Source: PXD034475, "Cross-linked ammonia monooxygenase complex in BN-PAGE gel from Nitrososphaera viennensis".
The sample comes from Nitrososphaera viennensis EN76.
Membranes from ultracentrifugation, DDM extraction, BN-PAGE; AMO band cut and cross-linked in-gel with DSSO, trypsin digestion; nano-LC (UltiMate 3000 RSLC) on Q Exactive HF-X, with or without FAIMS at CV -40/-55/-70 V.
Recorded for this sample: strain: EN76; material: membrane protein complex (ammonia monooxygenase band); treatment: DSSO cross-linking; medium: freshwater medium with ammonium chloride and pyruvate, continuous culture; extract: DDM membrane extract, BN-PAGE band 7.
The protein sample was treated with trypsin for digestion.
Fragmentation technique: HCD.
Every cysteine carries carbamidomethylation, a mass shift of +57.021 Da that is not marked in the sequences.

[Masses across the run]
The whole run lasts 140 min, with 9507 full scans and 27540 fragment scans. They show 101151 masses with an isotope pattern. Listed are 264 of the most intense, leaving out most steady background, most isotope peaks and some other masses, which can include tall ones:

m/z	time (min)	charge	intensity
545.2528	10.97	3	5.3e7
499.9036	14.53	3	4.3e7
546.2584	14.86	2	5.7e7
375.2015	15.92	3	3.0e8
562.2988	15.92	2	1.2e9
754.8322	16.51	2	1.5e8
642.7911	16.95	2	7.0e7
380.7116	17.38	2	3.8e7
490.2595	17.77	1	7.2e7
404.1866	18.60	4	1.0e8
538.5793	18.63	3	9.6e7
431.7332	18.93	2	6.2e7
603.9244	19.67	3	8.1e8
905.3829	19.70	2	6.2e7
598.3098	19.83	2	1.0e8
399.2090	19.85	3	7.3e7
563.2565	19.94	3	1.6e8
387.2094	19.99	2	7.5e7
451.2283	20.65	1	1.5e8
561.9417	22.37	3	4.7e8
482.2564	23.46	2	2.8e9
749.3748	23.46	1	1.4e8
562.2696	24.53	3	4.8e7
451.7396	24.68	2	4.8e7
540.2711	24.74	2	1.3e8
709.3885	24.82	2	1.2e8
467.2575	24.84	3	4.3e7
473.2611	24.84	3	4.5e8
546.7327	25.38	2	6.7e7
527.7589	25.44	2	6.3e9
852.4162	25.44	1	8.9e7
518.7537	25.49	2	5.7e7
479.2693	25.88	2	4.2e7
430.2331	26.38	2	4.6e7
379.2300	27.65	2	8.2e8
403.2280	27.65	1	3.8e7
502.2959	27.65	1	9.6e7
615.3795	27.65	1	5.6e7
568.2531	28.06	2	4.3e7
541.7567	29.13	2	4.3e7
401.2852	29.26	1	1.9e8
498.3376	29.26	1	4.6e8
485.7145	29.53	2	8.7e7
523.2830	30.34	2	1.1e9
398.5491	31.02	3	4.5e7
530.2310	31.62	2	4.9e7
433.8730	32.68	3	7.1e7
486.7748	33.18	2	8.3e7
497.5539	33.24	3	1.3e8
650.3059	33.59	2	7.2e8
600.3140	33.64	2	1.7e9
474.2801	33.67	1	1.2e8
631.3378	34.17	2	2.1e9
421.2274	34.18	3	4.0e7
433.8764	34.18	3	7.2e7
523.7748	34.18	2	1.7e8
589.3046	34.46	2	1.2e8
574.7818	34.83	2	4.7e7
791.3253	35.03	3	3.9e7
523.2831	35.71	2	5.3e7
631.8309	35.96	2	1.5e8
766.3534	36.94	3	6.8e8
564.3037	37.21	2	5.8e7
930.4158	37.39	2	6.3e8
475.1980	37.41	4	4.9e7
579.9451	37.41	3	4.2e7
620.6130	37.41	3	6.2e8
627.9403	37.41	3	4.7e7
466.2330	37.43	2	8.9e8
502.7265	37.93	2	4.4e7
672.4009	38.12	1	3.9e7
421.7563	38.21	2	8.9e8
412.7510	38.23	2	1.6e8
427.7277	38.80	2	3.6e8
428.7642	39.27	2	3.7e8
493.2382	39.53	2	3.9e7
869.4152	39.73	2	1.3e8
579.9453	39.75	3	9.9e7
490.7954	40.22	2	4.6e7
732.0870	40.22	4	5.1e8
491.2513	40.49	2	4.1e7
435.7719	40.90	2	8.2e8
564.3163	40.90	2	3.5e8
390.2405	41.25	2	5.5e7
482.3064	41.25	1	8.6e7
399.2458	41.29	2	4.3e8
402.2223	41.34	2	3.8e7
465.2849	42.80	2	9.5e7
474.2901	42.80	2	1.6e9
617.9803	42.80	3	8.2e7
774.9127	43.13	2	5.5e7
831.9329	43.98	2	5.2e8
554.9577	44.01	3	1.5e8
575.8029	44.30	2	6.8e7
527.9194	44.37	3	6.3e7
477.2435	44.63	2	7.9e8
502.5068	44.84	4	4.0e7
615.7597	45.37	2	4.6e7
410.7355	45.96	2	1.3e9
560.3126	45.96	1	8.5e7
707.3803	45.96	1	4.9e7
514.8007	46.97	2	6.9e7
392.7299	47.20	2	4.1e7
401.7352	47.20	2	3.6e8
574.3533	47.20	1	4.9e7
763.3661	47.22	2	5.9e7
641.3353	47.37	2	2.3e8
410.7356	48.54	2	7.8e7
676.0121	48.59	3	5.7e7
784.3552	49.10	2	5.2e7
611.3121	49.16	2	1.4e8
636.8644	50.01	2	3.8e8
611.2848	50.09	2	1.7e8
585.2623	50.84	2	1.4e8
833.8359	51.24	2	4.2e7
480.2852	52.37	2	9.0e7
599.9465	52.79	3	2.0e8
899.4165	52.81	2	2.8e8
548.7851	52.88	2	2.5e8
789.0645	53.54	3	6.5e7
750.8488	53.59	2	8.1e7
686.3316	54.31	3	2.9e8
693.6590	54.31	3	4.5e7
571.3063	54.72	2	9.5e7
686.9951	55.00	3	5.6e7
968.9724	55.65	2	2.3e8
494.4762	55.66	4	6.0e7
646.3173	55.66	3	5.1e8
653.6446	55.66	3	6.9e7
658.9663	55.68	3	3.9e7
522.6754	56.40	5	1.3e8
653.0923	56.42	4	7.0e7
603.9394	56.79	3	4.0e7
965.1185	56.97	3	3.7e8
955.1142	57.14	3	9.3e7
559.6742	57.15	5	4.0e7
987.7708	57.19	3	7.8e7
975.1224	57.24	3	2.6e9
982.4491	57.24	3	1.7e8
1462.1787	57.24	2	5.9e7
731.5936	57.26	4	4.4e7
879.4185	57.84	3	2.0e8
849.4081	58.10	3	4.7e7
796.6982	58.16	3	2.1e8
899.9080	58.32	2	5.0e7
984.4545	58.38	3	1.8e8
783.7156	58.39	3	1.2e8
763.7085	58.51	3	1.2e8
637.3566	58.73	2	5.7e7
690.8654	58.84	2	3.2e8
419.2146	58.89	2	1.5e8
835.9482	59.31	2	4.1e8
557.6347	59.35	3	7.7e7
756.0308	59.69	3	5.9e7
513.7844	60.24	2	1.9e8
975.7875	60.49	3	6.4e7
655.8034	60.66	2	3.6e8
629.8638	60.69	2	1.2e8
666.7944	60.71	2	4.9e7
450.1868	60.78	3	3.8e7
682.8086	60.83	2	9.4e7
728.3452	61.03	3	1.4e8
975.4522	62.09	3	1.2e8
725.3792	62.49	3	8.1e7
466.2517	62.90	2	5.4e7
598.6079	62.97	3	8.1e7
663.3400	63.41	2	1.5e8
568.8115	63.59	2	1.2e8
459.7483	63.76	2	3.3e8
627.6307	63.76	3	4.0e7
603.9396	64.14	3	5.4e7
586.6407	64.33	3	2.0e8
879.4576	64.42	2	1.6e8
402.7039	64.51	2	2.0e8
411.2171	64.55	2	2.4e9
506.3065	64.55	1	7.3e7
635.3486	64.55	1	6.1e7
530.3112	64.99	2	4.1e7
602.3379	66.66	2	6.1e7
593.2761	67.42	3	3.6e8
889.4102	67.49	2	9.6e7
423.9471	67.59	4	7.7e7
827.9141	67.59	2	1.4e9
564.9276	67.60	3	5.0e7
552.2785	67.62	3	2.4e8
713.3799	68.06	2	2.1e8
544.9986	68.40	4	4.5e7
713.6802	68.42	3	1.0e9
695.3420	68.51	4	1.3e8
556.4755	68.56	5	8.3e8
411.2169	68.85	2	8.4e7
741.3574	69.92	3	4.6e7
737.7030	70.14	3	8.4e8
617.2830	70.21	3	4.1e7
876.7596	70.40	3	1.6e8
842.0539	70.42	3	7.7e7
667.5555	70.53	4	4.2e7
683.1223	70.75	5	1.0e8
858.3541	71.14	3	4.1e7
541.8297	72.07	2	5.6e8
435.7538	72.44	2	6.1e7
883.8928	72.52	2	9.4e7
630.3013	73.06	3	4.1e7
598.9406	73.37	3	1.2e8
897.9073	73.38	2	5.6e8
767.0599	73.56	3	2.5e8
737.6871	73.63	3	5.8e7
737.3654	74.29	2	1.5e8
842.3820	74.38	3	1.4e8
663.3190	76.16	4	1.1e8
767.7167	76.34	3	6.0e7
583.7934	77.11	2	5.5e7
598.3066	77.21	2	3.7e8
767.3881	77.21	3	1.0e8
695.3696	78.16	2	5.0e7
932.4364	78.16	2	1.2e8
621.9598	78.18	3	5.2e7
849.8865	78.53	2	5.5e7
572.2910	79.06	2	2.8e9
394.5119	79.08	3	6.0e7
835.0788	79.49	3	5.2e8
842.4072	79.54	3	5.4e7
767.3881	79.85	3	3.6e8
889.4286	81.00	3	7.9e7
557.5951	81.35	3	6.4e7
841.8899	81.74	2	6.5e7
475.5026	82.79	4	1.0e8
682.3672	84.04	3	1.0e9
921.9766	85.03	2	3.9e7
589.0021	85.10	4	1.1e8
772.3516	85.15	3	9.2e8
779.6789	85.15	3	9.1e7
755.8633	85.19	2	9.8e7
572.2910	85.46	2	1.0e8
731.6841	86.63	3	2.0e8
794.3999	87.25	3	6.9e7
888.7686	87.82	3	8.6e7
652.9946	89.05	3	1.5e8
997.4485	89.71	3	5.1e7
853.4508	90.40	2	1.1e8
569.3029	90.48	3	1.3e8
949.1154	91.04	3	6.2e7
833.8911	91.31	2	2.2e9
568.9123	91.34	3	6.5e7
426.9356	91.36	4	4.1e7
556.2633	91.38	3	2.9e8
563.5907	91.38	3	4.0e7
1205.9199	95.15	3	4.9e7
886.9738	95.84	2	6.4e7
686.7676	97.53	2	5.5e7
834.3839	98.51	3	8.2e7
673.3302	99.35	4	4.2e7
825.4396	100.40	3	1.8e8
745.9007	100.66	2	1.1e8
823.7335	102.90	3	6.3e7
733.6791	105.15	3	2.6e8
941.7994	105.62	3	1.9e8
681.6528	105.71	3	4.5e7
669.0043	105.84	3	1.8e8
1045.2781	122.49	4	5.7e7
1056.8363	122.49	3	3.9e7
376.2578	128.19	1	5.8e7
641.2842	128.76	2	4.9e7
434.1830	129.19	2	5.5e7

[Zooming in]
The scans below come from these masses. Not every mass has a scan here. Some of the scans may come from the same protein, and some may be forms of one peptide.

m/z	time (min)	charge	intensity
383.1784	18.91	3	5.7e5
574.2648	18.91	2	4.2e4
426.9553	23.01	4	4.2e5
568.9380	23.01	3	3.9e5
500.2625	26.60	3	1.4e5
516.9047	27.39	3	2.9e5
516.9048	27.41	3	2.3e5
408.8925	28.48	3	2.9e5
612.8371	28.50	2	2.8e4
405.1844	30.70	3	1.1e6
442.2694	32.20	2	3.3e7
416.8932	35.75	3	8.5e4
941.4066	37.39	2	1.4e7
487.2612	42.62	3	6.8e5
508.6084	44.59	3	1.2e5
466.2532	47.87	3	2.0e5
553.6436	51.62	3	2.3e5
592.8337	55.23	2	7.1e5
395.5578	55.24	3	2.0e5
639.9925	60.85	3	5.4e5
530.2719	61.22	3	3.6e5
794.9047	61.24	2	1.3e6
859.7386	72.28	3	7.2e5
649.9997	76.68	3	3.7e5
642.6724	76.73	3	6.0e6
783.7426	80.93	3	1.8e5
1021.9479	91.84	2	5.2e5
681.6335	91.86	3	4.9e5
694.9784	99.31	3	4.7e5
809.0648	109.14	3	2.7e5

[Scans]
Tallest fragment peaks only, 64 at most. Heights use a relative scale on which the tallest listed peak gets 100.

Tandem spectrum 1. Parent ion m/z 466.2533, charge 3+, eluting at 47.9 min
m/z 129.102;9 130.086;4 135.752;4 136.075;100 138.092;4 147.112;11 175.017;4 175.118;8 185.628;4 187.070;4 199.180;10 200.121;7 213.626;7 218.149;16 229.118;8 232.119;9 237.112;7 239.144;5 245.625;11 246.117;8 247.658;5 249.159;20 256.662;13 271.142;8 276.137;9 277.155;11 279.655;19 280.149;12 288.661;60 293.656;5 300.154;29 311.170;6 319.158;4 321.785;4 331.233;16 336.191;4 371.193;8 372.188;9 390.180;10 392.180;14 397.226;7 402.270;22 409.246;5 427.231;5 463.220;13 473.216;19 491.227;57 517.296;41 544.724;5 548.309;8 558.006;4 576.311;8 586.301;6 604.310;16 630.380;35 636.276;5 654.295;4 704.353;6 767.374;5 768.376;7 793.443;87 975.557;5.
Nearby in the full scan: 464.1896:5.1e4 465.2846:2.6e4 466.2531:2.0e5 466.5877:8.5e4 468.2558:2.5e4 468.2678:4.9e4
ID: M(ox)KNTIYLDALAK
How sure: secure, 99%
From: Archaeal A1A0-type ATP synthase, subunit C (atpC, A0A060HTY0)
Ions assigned: y1-H2O (129.102); y1-NH3 (130.086); immonium Y (136.075); y1 (147.112); int. DA (187.070); y2 (218.149); int. LD (229.118); b4-H2O²⁺ (237.112); b4²⁺ (246.117); int. IY-CO (249.159); b2 (276.137); int. IY (277.155); b5-H2O²⁺ (293.656); int. LDA (300.154); y3 (331.233); int. DALA (371.193); b3 (390.180); int. YLD (392.180); y7²⁺ (397.226); y4 (402.270); b4-CH4SO (427.231); int. YLDA (463.220); b4-H2O (473.216); b4 (491.227); y5 (517.296); b5-H2O (586.301); b5 (604.310); y6 (630.380); b6 (767.374); y7 (793.443)

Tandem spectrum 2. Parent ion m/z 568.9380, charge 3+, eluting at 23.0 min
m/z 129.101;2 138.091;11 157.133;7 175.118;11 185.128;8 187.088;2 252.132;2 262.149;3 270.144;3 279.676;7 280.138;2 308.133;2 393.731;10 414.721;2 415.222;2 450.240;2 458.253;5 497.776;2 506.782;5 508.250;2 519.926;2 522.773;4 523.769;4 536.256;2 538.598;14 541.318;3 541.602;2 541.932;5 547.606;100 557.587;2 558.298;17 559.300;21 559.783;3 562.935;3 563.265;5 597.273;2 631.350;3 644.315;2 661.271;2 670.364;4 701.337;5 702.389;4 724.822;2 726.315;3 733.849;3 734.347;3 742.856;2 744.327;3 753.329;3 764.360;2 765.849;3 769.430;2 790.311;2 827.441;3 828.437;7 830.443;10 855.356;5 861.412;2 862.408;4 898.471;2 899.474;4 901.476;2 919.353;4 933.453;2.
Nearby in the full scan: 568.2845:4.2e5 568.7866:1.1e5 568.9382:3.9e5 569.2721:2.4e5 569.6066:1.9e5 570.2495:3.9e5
ID: M(ox)RNNEEEVENLRR
How sure: secure, 99%
From: Putative phosphate transport regulator (NVIE_0472, A0A060HGD1)
Ions assigned: y1 (175.118); y4²⁺ (279.676); y6²⁺ (393.731); y7²⁺ (458.253); y12³⁺ (519.926); y8²⁺ (522.773); y4-NH3 (541.318); p-CH4SO³⁺ (547.606); p-H2O³⁺ (562.935); p-NH3³⁺ (563.265); b5-CH4SO (597.273); y10²⁺ (644.315); b5 (661.271); y5-NH3 (670.364); y11²⁺ (701.337); b6-CH4SO (726.315); b12²⁺ (765.849); y6-NH3 (769.430); b6 (790.311); b7-CH4SO (855.356); y7-NH3 (898.471); b7 (919.353)

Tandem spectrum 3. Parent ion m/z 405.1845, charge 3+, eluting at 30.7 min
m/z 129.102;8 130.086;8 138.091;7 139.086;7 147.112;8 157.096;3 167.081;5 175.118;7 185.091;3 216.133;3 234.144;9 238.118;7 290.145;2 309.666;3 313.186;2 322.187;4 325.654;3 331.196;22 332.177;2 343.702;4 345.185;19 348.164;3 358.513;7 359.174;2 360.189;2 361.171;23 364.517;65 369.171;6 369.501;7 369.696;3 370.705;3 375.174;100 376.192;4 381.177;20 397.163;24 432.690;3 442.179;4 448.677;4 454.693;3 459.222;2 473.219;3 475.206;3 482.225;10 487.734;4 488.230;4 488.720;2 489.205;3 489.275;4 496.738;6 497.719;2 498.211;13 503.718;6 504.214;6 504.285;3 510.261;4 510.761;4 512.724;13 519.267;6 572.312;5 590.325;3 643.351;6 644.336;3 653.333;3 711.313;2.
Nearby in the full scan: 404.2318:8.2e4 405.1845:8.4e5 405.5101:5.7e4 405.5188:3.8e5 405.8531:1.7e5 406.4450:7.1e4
ID: unidentified

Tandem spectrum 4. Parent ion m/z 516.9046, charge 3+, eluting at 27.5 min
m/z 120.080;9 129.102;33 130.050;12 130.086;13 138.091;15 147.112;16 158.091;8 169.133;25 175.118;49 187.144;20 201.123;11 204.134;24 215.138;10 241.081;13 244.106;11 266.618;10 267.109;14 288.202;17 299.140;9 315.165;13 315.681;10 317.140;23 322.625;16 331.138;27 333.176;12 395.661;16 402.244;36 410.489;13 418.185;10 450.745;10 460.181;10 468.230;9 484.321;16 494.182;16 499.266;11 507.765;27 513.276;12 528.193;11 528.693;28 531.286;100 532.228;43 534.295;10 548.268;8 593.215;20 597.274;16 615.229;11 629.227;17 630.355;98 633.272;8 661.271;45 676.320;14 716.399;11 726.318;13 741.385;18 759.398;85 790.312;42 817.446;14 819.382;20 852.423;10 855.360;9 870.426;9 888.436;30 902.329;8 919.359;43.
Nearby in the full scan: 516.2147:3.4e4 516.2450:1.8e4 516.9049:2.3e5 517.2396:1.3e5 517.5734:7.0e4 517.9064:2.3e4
Relative to scan 2, this peptide measures about 156.10 Da lighter. Shared peaks include that scan's b5, b6, b7 and y1. Shifted by that mass, divided by the ion's charge: that scan's y6²⁺ to 315.681 (y5²⁺ here).
ID: M(ox)RNNEEEVENLR
How sure: secure, 99%
From: Putative phosphate transport regulator (NVIE_0472, A0A060HGD1)
Ions assigned: y1-NH3 (158.091); y1 (175.118); b4²⁺ (266.618); y2 (288.202); y5²⁺ (315.681); b5-NH3²⁺ (322.625); b5²⁺ (331.138); b6²⁺ (395.661); y3 (402.244); b3 (418.185); b7²⁺ (460.181); b4-CH4SO (468.230); y4-H2O (513.276); y4 (531.286); b4 (532.228); b5-CH4SO (597.274); y5 (630.355); a5 (633.272); b5 (661.271); b6-CH4SO (726.318); y6-H2O (741.385); y6 (759.398); b6 (790.312); b7-CH4SO (855.360); y7-H2O (870.426); y7 (888.436); b7-NH3 (902.329); b7 (919.359)

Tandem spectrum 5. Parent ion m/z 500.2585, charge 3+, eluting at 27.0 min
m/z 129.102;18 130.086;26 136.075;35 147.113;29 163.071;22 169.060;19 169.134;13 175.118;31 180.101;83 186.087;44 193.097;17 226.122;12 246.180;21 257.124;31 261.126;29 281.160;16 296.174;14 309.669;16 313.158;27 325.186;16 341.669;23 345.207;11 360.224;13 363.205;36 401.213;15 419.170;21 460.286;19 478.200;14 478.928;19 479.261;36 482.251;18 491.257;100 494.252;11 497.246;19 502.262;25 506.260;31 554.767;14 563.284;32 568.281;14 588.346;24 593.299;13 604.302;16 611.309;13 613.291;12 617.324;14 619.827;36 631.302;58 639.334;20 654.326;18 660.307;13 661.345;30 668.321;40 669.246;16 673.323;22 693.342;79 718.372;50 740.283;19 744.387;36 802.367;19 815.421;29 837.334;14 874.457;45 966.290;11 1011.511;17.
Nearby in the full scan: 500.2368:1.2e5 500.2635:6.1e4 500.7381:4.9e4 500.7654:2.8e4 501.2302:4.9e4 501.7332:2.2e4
ID: IM(ox)INHGVTEQNVK
How sure: secure, 99%
From: DNA 3'-5' helicase (uvrD, A0A060HEP5)
Ions assigned: y1-H2O (129.102); y1-NH3 (130.086); y1 (147.113); y2 (246.180); b2 (261.126); b5²⁺ (313.158); b6²⁺ (341.669); y3 (360.224); p-CH4SO³⁺ (478.928); p-H2O³⁺ (494.252); b9-H2O²⁺ (497.246); y9²⁺ (506.260); y10-NH3²⁺ (554.767); y10²⁺ (563.284); y11-NH3²⁺ (611.309); y5 (617.324); y11²⁺ (619.827); y12-CH4SO²⁺ (661.345); b12-NH3²⁺ (668.321); y12²⁺ (693.342); y6 (718.372); y8 (874.457)

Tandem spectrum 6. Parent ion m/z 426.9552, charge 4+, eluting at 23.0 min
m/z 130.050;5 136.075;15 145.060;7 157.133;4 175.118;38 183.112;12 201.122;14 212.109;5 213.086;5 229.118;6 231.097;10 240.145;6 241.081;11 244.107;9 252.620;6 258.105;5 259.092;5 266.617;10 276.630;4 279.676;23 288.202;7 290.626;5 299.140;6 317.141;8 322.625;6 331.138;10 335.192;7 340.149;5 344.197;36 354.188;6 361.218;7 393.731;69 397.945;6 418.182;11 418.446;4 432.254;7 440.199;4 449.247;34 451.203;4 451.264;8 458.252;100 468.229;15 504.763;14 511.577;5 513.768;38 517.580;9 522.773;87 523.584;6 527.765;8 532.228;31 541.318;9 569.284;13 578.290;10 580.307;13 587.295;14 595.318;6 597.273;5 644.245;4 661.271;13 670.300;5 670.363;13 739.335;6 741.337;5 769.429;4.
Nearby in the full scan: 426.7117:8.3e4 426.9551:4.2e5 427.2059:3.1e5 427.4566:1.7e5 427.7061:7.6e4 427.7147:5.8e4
Same neutral mass as scan 2, at another charge and at about the same time. Shared peaks include that scan's b5, y1, y4²⁺, y6²⁺, y7²⁺ and y8²⁺.
ID: M(ox)RNNEEEVENLRR
How sure: secure, 99%
From: Putative phosphate transport regulator (NVIE_0472, A0A060HGD1)
Ions assigned: y1 (175.118); int. EV-CO (201.122); int. EV (229.118); int. EE-CO (231.097); b2-CH4SO (240.145); int. EE-H2O (241.081); b4-NH3²⁺ (258.105); int. EE (259.092); b4²⁺ (266.617); y4²⁺ (279.676); b5-NH3²⁺ (322.625); b5²⁺ (331.138); y5-H2O²⁺ (335.192); y5²⁺ (344.197); b3-CH4SO (354.188); y6²⁺ (393.731); b3 (418.182); y7-H2O²⁺ (449.247); y7²⁺ (458.252); b4-CH4SO (468.229); y8-H2O²⁺ (513.768); y8²⁺ (522.773); b4 (532.228); y4-NH3 (541.318); y9-H2O²⁺ (578.290); y9²⁺ (587.295); b5-CH4SO (597.273); b5-NH3 (644.245); b5 (661.271); y5-NH3 (670.363); y6-NH3 (769.429)

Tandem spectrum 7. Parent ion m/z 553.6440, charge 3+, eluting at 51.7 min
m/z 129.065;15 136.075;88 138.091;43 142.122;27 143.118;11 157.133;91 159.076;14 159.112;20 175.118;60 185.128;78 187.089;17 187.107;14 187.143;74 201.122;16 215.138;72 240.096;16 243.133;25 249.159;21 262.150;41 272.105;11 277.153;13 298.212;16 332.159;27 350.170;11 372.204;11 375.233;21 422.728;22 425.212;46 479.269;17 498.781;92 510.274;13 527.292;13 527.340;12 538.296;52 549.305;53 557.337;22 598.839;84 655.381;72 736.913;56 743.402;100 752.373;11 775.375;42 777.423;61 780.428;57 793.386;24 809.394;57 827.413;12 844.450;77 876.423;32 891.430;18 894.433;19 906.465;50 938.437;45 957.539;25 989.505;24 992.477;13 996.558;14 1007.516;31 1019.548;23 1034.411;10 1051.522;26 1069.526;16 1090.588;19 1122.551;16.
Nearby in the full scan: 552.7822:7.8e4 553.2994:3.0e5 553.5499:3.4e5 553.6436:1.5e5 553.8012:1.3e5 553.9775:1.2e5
ID: VSYLVTPGSVEPVRR
How sure: secure, 99%
From: DNA 3'-5' helicase (uvrD, A0A060HEP5)
Ions assigned: immonium Y (136.075); a2 (159.112); y1 (175.118); b2 (187.107); b3-H2O (332.159); b3 (350.170); y9²⁺ (498.781); y4 (527.340); y10²⁺ (549.305); y11²⁺ (598.839); y12²⁺ (655.381); y13²⁺ (736.913); y14²⁺ (780.428); y9 (996.558)

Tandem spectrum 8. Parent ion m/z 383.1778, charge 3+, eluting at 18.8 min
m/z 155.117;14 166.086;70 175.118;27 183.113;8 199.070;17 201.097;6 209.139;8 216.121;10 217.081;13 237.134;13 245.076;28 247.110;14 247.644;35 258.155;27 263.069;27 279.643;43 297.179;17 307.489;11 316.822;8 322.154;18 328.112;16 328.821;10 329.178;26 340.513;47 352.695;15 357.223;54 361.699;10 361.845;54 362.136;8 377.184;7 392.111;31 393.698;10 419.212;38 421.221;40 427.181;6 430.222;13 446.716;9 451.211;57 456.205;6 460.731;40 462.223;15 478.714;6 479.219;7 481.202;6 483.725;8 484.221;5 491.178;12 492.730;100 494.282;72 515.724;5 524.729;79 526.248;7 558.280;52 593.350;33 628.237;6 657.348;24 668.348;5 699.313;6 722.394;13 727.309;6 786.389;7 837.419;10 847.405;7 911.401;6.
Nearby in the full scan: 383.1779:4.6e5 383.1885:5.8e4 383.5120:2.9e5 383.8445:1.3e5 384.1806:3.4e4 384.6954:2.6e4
ID: VM(ox)DEVHVM(ox)R
How sure: secure, 99%
From: Glutamyl-tRNA(Gln) amidotransferase subunit E (gatE, A0A060HG15)
Ions assigned: y1 (175.118); b2-CH4SO (183.113); b2 (247.110); y4-CH4SO²⁺ (247.644); y2-CH4SO (258.155); y4²⁺ (279.643); y5-CH4SO²⁺ (297.179); y2 (322.154); y5²⁺ (329.178); y3-CH4SO (357.223); y6-CH4SO²⁺ (361.699); p-CH4SO³⁺ (361.845); b3 (362.136); int. M(ox)DE (392.111); y6²⁺ (393.698); y7-CH4SO²⁺ (419.212); y3 (421.221); b4-CH4SO (427.181); y7²⁺ (451.211); int. DEVH (481.202); b4 (491.178); y8-CH4SO²⁺ (492.730); y4-CH4SO (494.282); y8-H2O²⁺ (515.724); y8²⁺ (524.729); b5-CH4SO (526.248); y4 (558.280); y5-CH4SO (593.350); y5 (657.348); a6 (699.313); y6-CH4SO (722.394); b6 (727.309); y6 (786.389); y7-CH4SO (837.419)

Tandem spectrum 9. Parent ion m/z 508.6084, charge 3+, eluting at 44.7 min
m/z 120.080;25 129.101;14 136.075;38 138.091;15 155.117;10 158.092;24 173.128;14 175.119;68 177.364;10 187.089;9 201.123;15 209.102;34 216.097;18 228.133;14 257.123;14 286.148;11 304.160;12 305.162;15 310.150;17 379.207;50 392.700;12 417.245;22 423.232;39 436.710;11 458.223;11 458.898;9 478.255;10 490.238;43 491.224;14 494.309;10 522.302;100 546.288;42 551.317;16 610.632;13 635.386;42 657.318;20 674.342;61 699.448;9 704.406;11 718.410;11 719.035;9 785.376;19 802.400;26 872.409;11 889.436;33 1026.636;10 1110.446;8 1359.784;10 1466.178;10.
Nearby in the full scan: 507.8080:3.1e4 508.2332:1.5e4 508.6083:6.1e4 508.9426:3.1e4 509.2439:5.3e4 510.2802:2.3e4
ID: HATLVLSQQELER
How sure: secure, 99%
From: Uncharacterized protein (NVIE_024120, A0A060HU88)
Ions assigned: y1-NH3 (158.092); int. LS-CO (173.128); y1 (175.119); int. LS (201.123); b2 (209.102); int. SQ (216.097); int. QQ (257.123); y2-H2O (286.148); y2 (304.160); b3 (310.150); y6-H2O²⁺ (392.700); y3 (417.245); b4 (423.232); y7-NH3²⁺ (436.710); a5 (494.309); b5 (522.302); y4 (546.288); b6 (635.386); y5-NH3 (657.318); y5 (674.342); b7-H2O (704.406); y6-NH3 (785.376); y6 (802.400); y7-NH3 (872.409); y7 (889.436)

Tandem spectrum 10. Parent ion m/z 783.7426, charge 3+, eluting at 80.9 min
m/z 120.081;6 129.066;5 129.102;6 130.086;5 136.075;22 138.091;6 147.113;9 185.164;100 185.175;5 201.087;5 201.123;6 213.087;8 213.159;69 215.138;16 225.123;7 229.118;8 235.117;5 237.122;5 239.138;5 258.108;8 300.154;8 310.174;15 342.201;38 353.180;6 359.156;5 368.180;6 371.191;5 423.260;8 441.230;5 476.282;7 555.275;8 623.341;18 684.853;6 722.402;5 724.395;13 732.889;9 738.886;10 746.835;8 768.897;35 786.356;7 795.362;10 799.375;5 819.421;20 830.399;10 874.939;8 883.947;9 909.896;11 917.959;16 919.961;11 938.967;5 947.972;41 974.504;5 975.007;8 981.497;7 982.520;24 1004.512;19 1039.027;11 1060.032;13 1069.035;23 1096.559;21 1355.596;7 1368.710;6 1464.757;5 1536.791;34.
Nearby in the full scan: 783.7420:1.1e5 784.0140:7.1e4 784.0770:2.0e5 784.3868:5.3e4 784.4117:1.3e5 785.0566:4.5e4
ID: unidentified

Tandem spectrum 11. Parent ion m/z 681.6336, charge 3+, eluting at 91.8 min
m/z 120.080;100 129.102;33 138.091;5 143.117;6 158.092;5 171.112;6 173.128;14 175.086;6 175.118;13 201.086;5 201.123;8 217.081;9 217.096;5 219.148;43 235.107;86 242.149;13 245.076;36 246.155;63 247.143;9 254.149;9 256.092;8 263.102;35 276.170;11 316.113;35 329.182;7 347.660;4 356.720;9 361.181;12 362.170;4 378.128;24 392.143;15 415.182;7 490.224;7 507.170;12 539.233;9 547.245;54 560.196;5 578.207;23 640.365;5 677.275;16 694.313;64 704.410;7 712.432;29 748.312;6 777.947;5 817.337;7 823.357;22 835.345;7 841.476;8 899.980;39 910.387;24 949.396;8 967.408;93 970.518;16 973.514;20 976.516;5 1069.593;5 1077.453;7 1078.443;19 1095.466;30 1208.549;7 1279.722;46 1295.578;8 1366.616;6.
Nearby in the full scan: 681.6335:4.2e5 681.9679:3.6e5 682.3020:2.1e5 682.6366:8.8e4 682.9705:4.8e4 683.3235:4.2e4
ID: DFDEAVASLQGSEFGEDAR
How sure: secure, 99%
From: Archaeal A1A0-type ATP synthase, subunit C (atpC, A0A060HTY0)
Ions assigned: immonium F (120.080); int. AV-CO (143.117); y1-NH3 (158.092); int. AV (171.112); int. SL-CO (173.128); y1 (175.118); int. EA (201.086); int. SL (201.123); int. SE (217.081); a2 (235.107); int. LQ (242.149); int. DE (245.076); y2 (246.155); b2 (263.102); int. DEA (316.113); int. SLQ (329.182); y6²⁺ (347.660); y3 (361.181); b3 (378.128); int. FDE (392.143); int. DEAV (415.182); y4 (490.224); b4 (507.170); y10-H2O²⁺ (539.233); y5 (547.245); b5-H2O (560.196); b5 (578.207); b6 (677.275); y6 (694.313); b7 (748.312); b8-H2O (817.337); y7 (823.357); b8 (835.345); y8 (910.387); y9-H2O (949.396); y9 (967.408); y10-H2O (1077.453); y10-NH3 (1078.443); y10 (1095.466); y11 (1208.549); y12 (1295.578); y13 (1366.616)
Probably mixed in: VFDEFKPLVEEPQNLIK, 3+, precursor 682.37. Ions: b2 (247.143); b3 (362.170); y6 (712.432); y7 (841.476); y8 (970.518); b8 (976.516); y11 (1279.722)

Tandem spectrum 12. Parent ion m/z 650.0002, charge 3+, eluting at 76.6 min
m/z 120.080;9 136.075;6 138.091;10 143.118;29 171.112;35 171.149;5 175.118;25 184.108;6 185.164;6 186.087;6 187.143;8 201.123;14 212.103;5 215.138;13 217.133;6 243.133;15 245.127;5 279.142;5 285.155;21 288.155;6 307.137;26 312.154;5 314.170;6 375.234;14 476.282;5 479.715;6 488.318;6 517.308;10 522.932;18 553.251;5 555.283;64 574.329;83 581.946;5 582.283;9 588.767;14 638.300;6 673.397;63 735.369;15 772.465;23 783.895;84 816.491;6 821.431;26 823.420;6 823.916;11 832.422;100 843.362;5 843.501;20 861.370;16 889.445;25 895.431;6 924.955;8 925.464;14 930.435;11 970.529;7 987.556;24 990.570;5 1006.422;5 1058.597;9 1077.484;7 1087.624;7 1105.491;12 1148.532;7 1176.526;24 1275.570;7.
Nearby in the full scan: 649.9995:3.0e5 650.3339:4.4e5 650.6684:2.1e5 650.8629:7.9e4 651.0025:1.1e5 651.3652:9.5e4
ID: VANPPGDSTPFAVVGQTLR + a sodium ion in place of a proton (+21.982 Da) (site open)
How sure: probable, 90%
From: ABC efflux transporter, FtsX-domain permease protein (NVIE_028560, A0A060HPR4)
Ions assigned: immonium F (120.080); a2 (143.118); b2 (171.112); y1 (175.118); int. NP-CO (184.108); int. AN (186.087); int. TL-CO (187.143); int. NP (212.103); int. TL (215.138); int. PF-CO (217.133); int. PF (245.127); b3 (285.155); y4 (517.308); y16³⁺ (555.283); y5 (574.329); y6 (673.397); y14²⁺ (735.369); y7 (772.465); y15²⁺ (783.895); y16-H2O²⁺ (823.420); y16-NH3²⁺ (823.916); y16²⁺ (832.422); b9-H2O (843.362); y8 (843.501); b9 (861.370); y17²⁺ (889.445); y18²⁺ (924.955); y18²⁺ M+1 (925.464); y9 (990.570); y10 (1087.624); b11 (1105.491); a12 (1148.532); b12 (1176.526)

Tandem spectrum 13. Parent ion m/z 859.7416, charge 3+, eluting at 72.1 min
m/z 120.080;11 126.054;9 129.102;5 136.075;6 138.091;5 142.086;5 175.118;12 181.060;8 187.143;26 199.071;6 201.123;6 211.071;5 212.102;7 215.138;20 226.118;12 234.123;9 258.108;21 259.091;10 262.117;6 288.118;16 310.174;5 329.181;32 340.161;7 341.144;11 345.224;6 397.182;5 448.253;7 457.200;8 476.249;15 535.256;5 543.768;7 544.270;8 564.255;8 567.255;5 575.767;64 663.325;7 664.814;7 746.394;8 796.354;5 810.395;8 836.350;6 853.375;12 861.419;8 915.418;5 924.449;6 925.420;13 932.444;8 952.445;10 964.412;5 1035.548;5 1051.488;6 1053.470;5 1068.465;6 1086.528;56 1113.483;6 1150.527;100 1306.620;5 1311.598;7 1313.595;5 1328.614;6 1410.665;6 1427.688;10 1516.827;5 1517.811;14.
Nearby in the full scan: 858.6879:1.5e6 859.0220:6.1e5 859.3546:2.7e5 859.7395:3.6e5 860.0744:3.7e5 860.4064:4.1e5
ID: TLNFPASSNPNQGVPQDFVNQM(ox)R
How sure: secure, 99%
From: Uncharacterized protein (NVIE_014340, A0A060HK50)
Ions assigned: immonium F (120.080); y1 (175.118); a2 (187.143); int. NP (212.102); b2 (215.138); int. PQ (226.118); int. NF-CO (234.123); int. NF (262.117); b3 (329.181); int. PNQ (340.161); int. PQD (341.144); y6-NH3²⁺ (397.182); a4 (448.253); int. PASSN (457.200); b4 (476.249); y9-CH4SO²⁺ (543.768); y9-CH4SO²⁺ M+1 (544.270); y4 (564.255); y9-NH3²⁺ (567.255); y9²⁺ (575.767); y5 (663.325); y6-CH4SO (746.394); y6 (810.395); y7-CH4SO (861.419); b9-NH3 (915.418); y7 (925.420); b9 (932.444); y19²⁺ (1051.488); y8 (1053.470); y9-CH4SO (1086.528); y9 (1150.527); y11 (1306.620); b13-NH3 (1311.598); b13 (1328.614); b14-NH3 (1410.665); b14 (1427.688)

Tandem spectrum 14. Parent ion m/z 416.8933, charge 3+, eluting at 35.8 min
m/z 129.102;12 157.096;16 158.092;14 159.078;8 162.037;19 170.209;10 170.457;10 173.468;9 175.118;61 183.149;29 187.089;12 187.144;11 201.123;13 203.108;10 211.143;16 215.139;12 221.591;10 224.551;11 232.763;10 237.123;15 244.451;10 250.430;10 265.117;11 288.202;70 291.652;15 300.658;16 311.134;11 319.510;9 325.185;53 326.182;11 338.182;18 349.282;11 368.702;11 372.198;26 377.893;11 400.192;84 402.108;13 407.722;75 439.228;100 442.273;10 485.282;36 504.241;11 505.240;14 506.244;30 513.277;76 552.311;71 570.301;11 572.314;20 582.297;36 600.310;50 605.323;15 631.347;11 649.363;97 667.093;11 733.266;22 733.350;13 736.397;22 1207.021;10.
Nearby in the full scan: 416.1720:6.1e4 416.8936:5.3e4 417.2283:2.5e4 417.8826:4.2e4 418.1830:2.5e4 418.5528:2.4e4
ID: RDGAISPITYR
How sure: secure, 99%
From: DNA 3'-5' helicase (uvrD, A0A060HEP5)
Ions assigned: y1-NH3 (158.092); y1 (175.118); int. PI-CO (183.149); int. IT-CO (187.144); int. IS (201.123); int. PI (211.143); int. IT (215.139); int. TY-CO (237.123); int. TY (265.117); b6-H2O²⁺ (291.652); b6²⁺ (300.658); y5²⁺ (325.185); y2 (338.182); y6²⁺ (368.702); a4 (372.198); b4 (400.192); y3 (439.228); a5 (485.282); b5 (513.277); y4 (552.311); a6 (572.314); b6-H2O (582.297); b6 (600.310); y5-H2O (631.347); y5 (649.363); y6 (736.397)

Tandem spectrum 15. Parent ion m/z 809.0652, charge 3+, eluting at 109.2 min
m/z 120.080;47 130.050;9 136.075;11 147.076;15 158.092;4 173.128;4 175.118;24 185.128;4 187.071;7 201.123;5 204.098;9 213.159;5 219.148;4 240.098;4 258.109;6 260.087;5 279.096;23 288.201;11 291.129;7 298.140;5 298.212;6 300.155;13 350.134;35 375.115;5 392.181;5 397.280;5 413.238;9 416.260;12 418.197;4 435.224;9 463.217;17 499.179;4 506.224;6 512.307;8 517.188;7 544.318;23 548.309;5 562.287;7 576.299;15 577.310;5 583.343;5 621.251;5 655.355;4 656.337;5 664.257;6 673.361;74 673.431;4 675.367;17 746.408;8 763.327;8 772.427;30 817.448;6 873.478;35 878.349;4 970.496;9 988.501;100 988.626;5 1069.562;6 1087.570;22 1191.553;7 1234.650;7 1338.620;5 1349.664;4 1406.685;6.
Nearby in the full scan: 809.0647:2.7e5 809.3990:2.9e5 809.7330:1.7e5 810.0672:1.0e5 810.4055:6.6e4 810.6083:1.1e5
ID: YDALLVAADSGDFVDTVEQQIR
How sure: secure, 99%
From: ABC efflux transporter, FtsX-domain permease protein (NVIE_028560, A0A060HPR4)
Ions assigned: immonium F (120.080); immonium Y (136.075); y1-NH3 (158.092); int. TV-CO (173.128); y1 (175.118); int. AL (185.128); int. DA (187.071); int. TV (201.123); int. LV (213.159); int. EQ-H2O (240.098); int. EQ (258.109); int. DSG (260.087); b2 (279.096); y2 (288.201); int. ALL (298.212); int. DAL (300.155); b3 (350.134); int. DSGD (375.115); int. ALLV (397.280); int. DALL (413.238); y3 (416.260); a4 (435.224); b4 (463.217); y4 (544.318); a5 (548.309); b5 (576.299); y5-H2O (655.355); y5-NH3 (656.337); y5 (673.361); b6 (675.367); b7 (746.408); y6 (772.427); b8 (817.448); y7 (873.478); y8-H2O (970.496); y8 (988.501); y9-H2O (1069.562); y9 (1087.570); b12 (1191.553); y10 (1234.650); b13 (1338.620); y11 (1349.664); y12 (1406.685)

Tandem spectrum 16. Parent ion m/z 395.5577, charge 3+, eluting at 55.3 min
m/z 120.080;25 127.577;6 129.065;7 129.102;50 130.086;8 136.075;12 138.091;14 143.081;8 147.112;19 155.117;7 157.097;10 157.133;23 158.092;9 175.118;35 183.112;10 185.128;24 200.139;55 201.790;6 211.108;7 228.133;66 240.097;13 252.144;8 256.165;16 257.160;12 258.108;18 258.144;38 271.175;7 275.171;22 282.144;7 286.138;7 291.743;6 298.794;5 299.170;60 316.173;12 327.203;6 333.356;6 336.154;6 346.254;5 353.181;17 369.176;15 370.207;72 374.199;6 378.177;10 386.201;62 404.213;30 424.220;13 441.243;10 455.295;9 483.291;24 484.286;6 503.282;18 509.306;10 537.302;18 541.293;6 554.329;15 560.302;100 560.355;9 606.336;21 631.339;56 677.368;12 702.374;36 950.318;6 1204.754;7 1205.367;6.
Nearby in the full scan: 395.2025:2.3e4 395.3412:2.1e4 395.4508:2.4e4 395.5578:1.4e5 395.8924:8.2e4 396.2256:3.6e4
ID: NLAAIAAGVEQK
How sure: secure, 99%
From: Archaeal A1A0-type ATP synthase, subunit C (atpC, A0A060HTY0)
Ions assigned: int. AG (129.065); y1-H2O (129.102); y1-NH3 (130.086); y2²⁺ (138.091); int. AA (143.081); y1 (147.112); int. GV (157.097); int. LA-CO (157.133); int. LA (185.128); a2 (200.139); b2-NH3 (211.108); b2 (228.133); int. EQ-H2O (240.097); y4²⁺ (252.144); int. LAA (256.165); y2-H2O (257.160); int. EQ (258.108); y2-NH3 (258.144); a3 (271.175); y2 (275.171); b3-NH3 (282.144); int. GVE (286.138); b3 (299.170); y6²⁺ (316.173); int. AAIA (327.203); b4-NH3 (353.181); b4 (370.207); y3-H2O (386.201); y3 (404.213); a5 (455.295); b5 (483.291); y4 (503.282); b6-NH3 (537.302); b6 (554.329); y5 (560.302); y6 (631.339); y7 (702.374)

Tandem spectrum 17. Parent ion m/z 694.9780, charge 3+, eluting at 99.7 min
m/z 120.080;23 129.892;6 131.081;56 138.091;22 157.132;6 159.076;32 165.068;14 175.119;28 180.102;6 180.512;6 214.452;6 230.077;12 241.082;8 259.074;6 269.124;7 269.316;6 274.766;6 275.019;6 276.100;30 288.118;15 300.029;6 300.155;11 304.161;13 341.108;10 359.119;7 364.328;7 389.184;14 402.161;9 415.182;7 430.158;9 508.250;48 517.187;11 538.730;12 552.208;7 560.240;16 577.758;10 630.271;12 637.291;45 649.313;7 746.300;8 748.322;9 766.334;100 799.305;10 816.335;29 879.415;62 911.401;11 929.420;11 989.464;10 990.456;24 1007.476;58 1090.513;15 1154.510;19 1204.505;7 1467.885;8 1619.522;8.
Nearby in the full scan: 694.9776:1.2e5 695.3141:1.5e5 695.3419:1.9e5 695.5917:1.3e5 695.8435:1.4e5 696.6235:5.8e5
ID: SAENDIDAIM(ox)QLEEGFER
How sure: secure, 99%
From: Archaeal A1A0-type ATP synthase, subunit C (atpC, A0A060HTY0)
Ions assigned: immonium F (120.080); a2 (131.081); b2 (159.076); y1 (175.119); int. ND (230.077); int. M(ox)Q (276.100); b3 (288.118); int. IDA (300.155); y2 (304.161); int. END-H2O (341.108); int. END (359.119); int. IM(ox)Q (389.184); b4 (402.161); int. DIDA (415.182); int. AEND (430.158); y4 (508.250); b5 (517.187); y9²⁺ (577.758); b6 (630.271); y5 (637.291); y6-H2O (748.322); y6 (766.334); b8-NH3 (799.305); b8 (816.335); y7 (879.415); b9-H2O (911.401); b9 (929.420); y8-H2O (989.464); y8-NH3 (990.456); y8 (1007.476); y9-CH4SO (1090.513); y9 (1154.510); b11 (1204.505)

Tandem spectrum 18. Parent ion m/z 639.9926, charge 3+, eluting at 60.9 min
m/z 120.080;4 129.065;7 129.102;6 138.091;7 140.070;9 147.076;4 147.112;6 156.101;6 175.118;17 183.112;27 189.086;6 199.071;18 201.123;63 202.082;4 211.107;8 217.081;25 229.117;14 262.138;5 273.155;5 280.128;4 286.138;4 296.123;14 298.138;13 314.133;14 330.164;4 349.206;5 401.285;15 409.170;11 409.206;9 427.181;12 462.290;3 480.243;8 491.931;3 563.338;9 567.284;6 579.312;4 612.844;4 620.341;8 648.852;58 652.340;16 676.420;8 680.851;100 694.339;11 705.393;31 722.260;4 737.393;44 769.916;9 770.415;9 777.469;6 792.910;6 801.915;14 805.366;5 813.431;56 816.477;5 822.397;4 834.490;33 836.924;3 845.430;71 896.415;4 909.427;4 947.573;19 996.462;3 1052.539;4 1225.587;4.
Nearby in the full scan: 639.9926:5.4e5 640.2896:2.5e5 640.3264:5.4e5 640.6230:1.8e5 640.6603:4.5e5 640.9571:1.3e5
ID: EVSELGGLM(ox)ANREDILR
How sure: secure, 99%
From: Putative phosphate transport regulator (NVIE_0472, A0A060HGD1)
Ions assigned: y1 (175.118); int. SE-CO (189.086); int. SE-H2O (199.071); a2 (201.123); b2-H2O (211.107); int. SE (217.081); b2 (229.117); b3-H2O (298.138); int. SEL (330.164); y3 (401.285); b4-H2O (427.181); y9²⁺ (567.284); y11-CH4SO²⁺ (620.341); y12-CH4SO²⁺ (648.852); y11²⁺ (652.340); y12²⁺ (680.851); y13-CH4SO²⁺ (705.393); y13²⁺ (737.393); y14-CH4SO²⁺ (769.916); y14-CH4SO²⁺ M+1 (770.415); y14-H2O²⁺ (792.910); y14²⁺ (801.915); y15-CH4SO²⁺ (813.431); y15-NH3²⁺ (836.924); y15²⁺ (845.430)

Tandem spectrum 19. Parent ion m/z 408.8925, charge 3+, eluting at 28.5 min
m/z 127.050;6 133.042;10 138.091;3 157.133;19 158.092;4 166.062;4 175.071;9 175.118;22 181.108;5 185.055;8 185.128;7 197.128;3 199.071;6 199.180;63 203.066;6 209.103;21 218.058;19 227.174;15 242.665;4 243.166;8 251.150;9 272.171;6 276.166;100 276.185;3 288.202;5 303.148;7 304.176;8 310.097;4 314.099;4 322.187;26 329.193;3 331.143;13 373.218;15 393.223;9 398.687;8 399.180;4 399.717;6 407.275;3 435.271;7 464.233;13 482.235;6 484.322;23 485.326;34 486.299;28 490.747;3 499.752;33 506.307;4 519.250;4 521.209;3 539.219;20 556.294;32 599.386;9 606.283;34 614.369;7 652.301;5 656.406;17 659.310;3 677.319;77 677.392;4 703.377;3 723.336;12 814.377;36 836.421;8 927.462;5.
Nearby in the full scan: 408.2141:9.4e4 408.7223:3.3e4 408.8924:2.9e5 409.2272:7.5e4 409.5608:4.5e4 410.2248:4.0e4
ID: LLAIHASQDTR
How sure: secure, 99%
From: Putative dephospho-CoA kinase, CoaE (NVIE_025120, A0A060HTJ2)
Ions assigned: int. LA-CO (157.133); y1-NH3 (158.092); y1 (175.118); int. HA-CO (181.108); int. LA (185.128); a2 (199.180); int. HA (209.103); b2 (227.174); int. IH (251.150); y2 (276.166); int. AIH (322.187); int. AIHA (393.223); y7-H2O²⁺ (398.687); y7-NH3²⁺ (399.180); int. LAIH (435.271); y8²⁺ (464.233); y9-H2O²⁺ (490.747); y9²⁺ (499.752); y4 (519.250); y10²⁺ (556.294); y5 (606.283); y6-H2O (659.310); y6 (677.319); y7 (814.377); y8 (927.462)

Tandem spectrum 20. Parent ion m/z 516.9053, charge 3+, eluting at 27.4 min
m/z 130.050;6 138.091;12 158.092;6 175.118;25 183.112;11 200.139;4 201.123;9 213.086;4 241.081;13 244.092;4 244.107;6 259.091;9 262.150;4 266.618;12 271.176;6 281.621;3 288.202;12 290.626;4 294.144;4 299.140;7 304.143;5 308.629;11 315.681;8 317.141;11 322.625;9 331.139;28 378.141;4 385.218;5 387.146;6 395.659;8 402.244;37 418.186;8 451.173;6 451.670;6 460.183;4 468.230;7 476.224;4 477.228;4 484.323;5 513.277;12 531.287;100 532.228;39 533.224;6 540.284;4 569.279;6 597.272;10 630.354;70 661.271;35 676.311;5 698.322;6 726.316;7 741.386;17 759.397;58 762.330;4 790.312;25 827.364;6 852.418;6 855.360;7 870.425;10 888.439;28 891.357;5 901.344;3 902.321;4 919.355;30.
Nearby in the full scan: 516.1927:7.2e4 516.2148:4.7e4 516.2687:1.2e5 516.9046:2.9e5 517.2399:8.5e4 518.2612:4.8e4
The same precursor as scan 4 and at about the same time. Recurring here: scan 4's y1, y2, y3, y4, y5, y5²⁺, y6 and y7.
ID: M(ox)RNNEEEVENLR
How sure: secure, 99%
From: Putative phosphate transport regulator (NVIE_0472, A0A060HGD1)
Ions assigned: y1-NH3 (158.092); y1 (175.118); int. EE-H2O (241.081); int. NE (244.092); int. EE (259.091); b4²⁺ (266.618); y2-NH3 (271.176); y2 (288.202); b2 (304.143); y5²⁺ (315.681); b5-NH3²⁺ (322.625); b5²⁺ (331.139); y3-NH3 (385.218); b6-NH3²⁺ (387.146); b6²⁺ (395.659); y3 (402.244); b3 (418.186); b7-H2O²⁺ (451.173); b7-NH3²⁺ (451.670); b7²⁺ (460.183); b4-CH4SO (468.230); y4-H2O (513.277); y4 (531.287); b4 (532.228); b5-CH4SO (597.272); y5 (630.354); b5 (661.271); b6-CH4SO (726.316); y6-H2O (741.386); y6 (759.397); b6 (790.312); b7-CH4SO (855.360); y7-H2O (870.425); y7 (888.439); a7 (891.357); b7-H2O (901.344); b7-NH3 (902.321); b7 (919.355)

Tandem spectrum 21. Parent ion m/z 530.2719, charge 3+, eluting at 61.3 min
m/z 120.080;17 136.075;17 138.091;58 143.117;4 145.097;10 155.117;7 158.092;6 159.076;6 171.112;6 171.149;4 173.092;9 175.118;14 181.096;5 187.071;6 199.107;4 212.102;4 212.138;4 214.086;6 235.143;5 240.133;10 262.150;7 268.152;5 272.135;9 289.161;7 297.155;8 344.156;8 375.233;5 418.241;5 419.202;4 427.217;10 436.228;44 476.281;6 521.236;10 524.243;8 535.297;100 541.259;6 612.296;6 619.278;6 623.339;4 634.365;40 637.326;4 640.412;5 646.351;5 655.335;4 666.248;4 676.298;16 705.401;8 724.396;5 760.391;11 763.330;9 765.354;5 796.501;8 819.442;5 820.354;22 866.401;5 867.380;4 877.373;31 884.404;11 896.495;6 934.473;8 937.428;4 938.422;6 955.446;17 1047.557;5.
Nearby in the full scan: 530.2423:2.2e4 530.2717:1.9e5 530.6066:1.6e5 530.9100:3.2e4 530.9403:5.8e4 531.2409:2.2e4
ID: ATGNPTIDNAVVFNR
How sure: secure, 99%
From: ABC efflux transporter, FtsX-domain permease protein (NVIE_028560, A0A060HPR4)
Ions assigned: immonium F (120.080); int. AV-CO (143.117); a2 (145.097); y1-NH3 (158.092); int. TG (159.076); int. AV (171.112); b2 (173.092); y1 (175.118); int. PT-H2O (181.096); int. PT (199.107); b3-H2O (212.102); y4²⁺ (268.152); y2-NH3 (272.135); y2 (289.161); b4 (344.156); y3-NH3 (419.202); int. PTID (427.217); y3 (436.228); b6-H2O (524.243); y4 (535.297); int. PTIDN (541.259); int. PTIDNA (612.296); y5 (634.365); b7-H2O (637.326); b7 (655.335); y6 (705.401); y7 (819.442); b9-H2O (866.401); b9-NH3 (867.380); b9 (884.404); y8 (934.473); b10-H2O (937.428); b10-NH3 (938.422); b10 (955.446); y9 (1047.557)

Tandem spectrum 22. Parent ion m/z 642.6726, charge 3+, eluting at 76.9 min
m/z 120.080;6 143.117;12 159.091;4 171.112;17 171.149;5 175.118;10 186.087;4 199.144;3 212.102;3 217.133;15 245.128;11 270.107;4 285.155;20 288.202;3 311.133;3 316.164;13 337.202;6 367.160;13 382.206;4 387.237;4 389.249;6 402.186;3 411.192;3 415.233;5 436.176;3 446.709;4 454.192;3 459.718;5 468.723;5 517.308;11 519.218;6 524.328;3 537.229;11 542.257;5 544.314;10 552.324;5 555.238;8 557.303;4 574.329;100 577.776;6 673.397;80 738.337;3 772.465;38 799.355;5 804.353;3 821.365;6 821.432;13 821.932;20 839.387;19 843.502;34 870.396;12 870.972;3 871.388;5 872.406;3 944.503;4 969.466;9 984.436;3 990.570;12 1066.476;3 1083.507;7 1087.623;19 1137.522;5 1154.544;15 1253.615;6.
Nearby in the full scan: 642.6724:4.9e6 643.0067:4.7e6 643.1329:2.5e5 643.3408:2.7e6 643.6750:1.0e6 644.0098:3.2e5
Compared with scan 12, this peptide measures about 21.98 Da lighter. Recurring here: scan 12's y1, y4, y5, y6, y7, y8, y9 and y10. Shifted by that mass, divided by the ion's charge: that scan's b9 to 839.387, b11 to 1083.507, b12 to 1154.544, y16²⁺ to 821.432.
ID: VANPPGDSTPFAVVGQTLR
How sure: secure, 99%
From: ABC efflux transporter, FtsX-domain permease protein (NVIE_028560, A0A060HPR4)
Ions assigned: immonium F (120.080); a2 (143.117); b2 (171.112); int. VV-CO (171.149); y1 (175.118); int. AN (186.087); int. VV (199.144); int. NP (212.102); int. PF-CO (217.133); int. PF (245.128); int. PGD (270.107); b3 (285.155); y2 (288.202); int. PFA (316.164); y6²⁺ (337.202); int. PPGD (367.160); b4 (382.206); y3 (389.249); int. PFAV (415.233); int. PPGDS (454.192); y4 (517.308); y10²⁺ (544.314); int. PPGDST (555.238); y5-NH3 (557.303); y5 (574.329); y6 (673.397); b8 (738.337); y7 (772.465); y16²⁺ (821.432); y16²⁺ M+1 (821.932); b9 (839.387); y8 (843.502); y9 (990.570); b11-NH3 (1066.476); b11 (1083.507); y10 (1087.623); b12-NH3 (1137.522); b12 (1154.544); b13 (1253.615)

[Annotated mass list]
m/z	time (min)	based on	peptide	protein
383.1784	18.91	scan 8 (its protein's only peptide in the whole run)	VM(ox)DEVHVM(ox)R	gatE (rests on one peptide)
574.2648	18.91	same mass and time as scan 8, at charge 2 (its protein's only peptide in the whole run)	VM(ox)DEVHVM(ox)R	gatE (rests on one peptide)
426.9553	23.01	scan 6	M(ox)RNNEEEVENLRR	Putative phosphate transport regulator (A0A060HGD1)
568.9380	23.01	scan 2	M(ox)RNNEEEVENLRR	Putative phosphate transport regulator (A0A060HGD1)
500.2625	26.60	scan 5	IM(ox)INHGVTEQNVK	uvrD
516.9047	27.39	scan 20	M(ox)RNNEEEVENLR	Putative phosphate transport regulator (A0A060HGD1)
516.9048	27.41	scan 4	M(ox)RNNEEEVENLR	Putative phosphate transport regulator (A0A060HGD1)
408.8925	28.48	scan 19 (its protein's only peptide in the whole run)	LLAIHASQDTR	Putative dephospho-CoA kinase, CoaE (A0A060HTJ2) (rests on one peptide)
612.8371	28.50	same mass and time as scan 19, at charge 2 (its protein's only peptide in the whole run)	LLAIHASQDTR	Putative dephospho-CoA kinase, CoaE (A0A060HTJ2) (rests on one peptide)
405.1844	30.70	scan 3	unknown	-
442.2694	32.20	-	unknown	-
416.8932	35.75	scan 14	RDGAISPITYR	uvrD
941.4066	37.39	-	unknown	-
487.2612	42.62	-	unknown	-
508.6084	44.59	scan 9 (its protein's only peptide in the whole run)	HATLVLSQQELER	Uncharacterized protein (A0A060HU88) (rests on one peptide)
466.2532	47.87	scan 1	M(ox)KNTIYLDALAK	atpC
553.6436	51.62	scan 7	VSYLVTPGSVEPVRR	uvrD
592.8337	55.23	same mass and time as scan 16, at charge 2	NLAAIAAGVEQK	atpC
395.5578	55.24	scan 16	NLAAIAAGVEQK	atpC
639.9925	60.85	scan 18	EVSELGGLM(ox)ANREDILR	Putative phosphate transport regulator (A0A060HGD1)
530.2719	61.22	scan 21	ATGNPTIDNAVVFNR	ABC efflux transporter, FtsX-domain permease protein (A0A060HPR4)
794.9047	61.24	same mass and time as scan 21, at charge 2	ATGNPTIDNAVVFNR	ABC efflux transporter, FtsX-domain permease protein (A0A060HPR4)
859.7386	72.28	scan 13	TLNFPASSNPNQGVPQDFVNQM(ox)R	Uncharacterized protein (A0A060HK50)
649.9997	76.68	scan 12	VANPPGDSTPFAVVGQTLR with a sodium ion in place of a proton (+21.982 Da); the site is not settled	ABC efflux transporter, FtsX-domain permease protein (A0A060HPR4)
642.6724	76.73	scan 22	VANPPGDSTPFAVVGQTLR	ABC efflux transporter, FtsX-domain permease protein (A0A060HPR4)
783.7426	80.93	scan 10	unknown	-
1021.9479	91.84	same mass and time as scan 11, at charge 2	DFDEAVASLQGSEFGEDAR	atpC
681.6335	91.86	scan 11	DFDEAVASLQGSEFGEDAR	atpC
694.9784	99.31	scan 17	SAENDIDAIM(ox)QLEEGFER	atpC
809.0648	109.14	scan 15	YDALLVAADSGDFVDTVEQQIR	ABC efflux transporter, FtsX-domain permease protein (A0A060HPR4)

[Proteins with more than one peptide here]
- Scans 1, 11, 16 and 17: 4 peptides of Archaeal A1A0-type ATP synthase, subunit C (atpC, A0A060HTY0). These scans cover residues 46-57, 146-164, 277-294 and 326-337 of its 353 residues.
- Scans 2, 4, 6, 18 and 20: 3 peptides of Putative phosphate transport regulator (NVIE_0472, A0A060HGD1). These scans cover residues 54-66 and 71-87 of its 217 residues.
- Scans 5, 7 and 14: 3 peptides of DNA 3'-5' helicase (uvrD, A0A060HEP5). These scans cover residues 408-418, 481-493 and 1057-1071 of its 1112 residues.
- Scans 12, 15, 21 and 22: 3 peptides of ABC efflux transporter, FtsX-domain permease protein (NVIE_028560, A0A060HPR4). These scans cover residues 162-180, 208-222 and 235-256 of its 416 residues.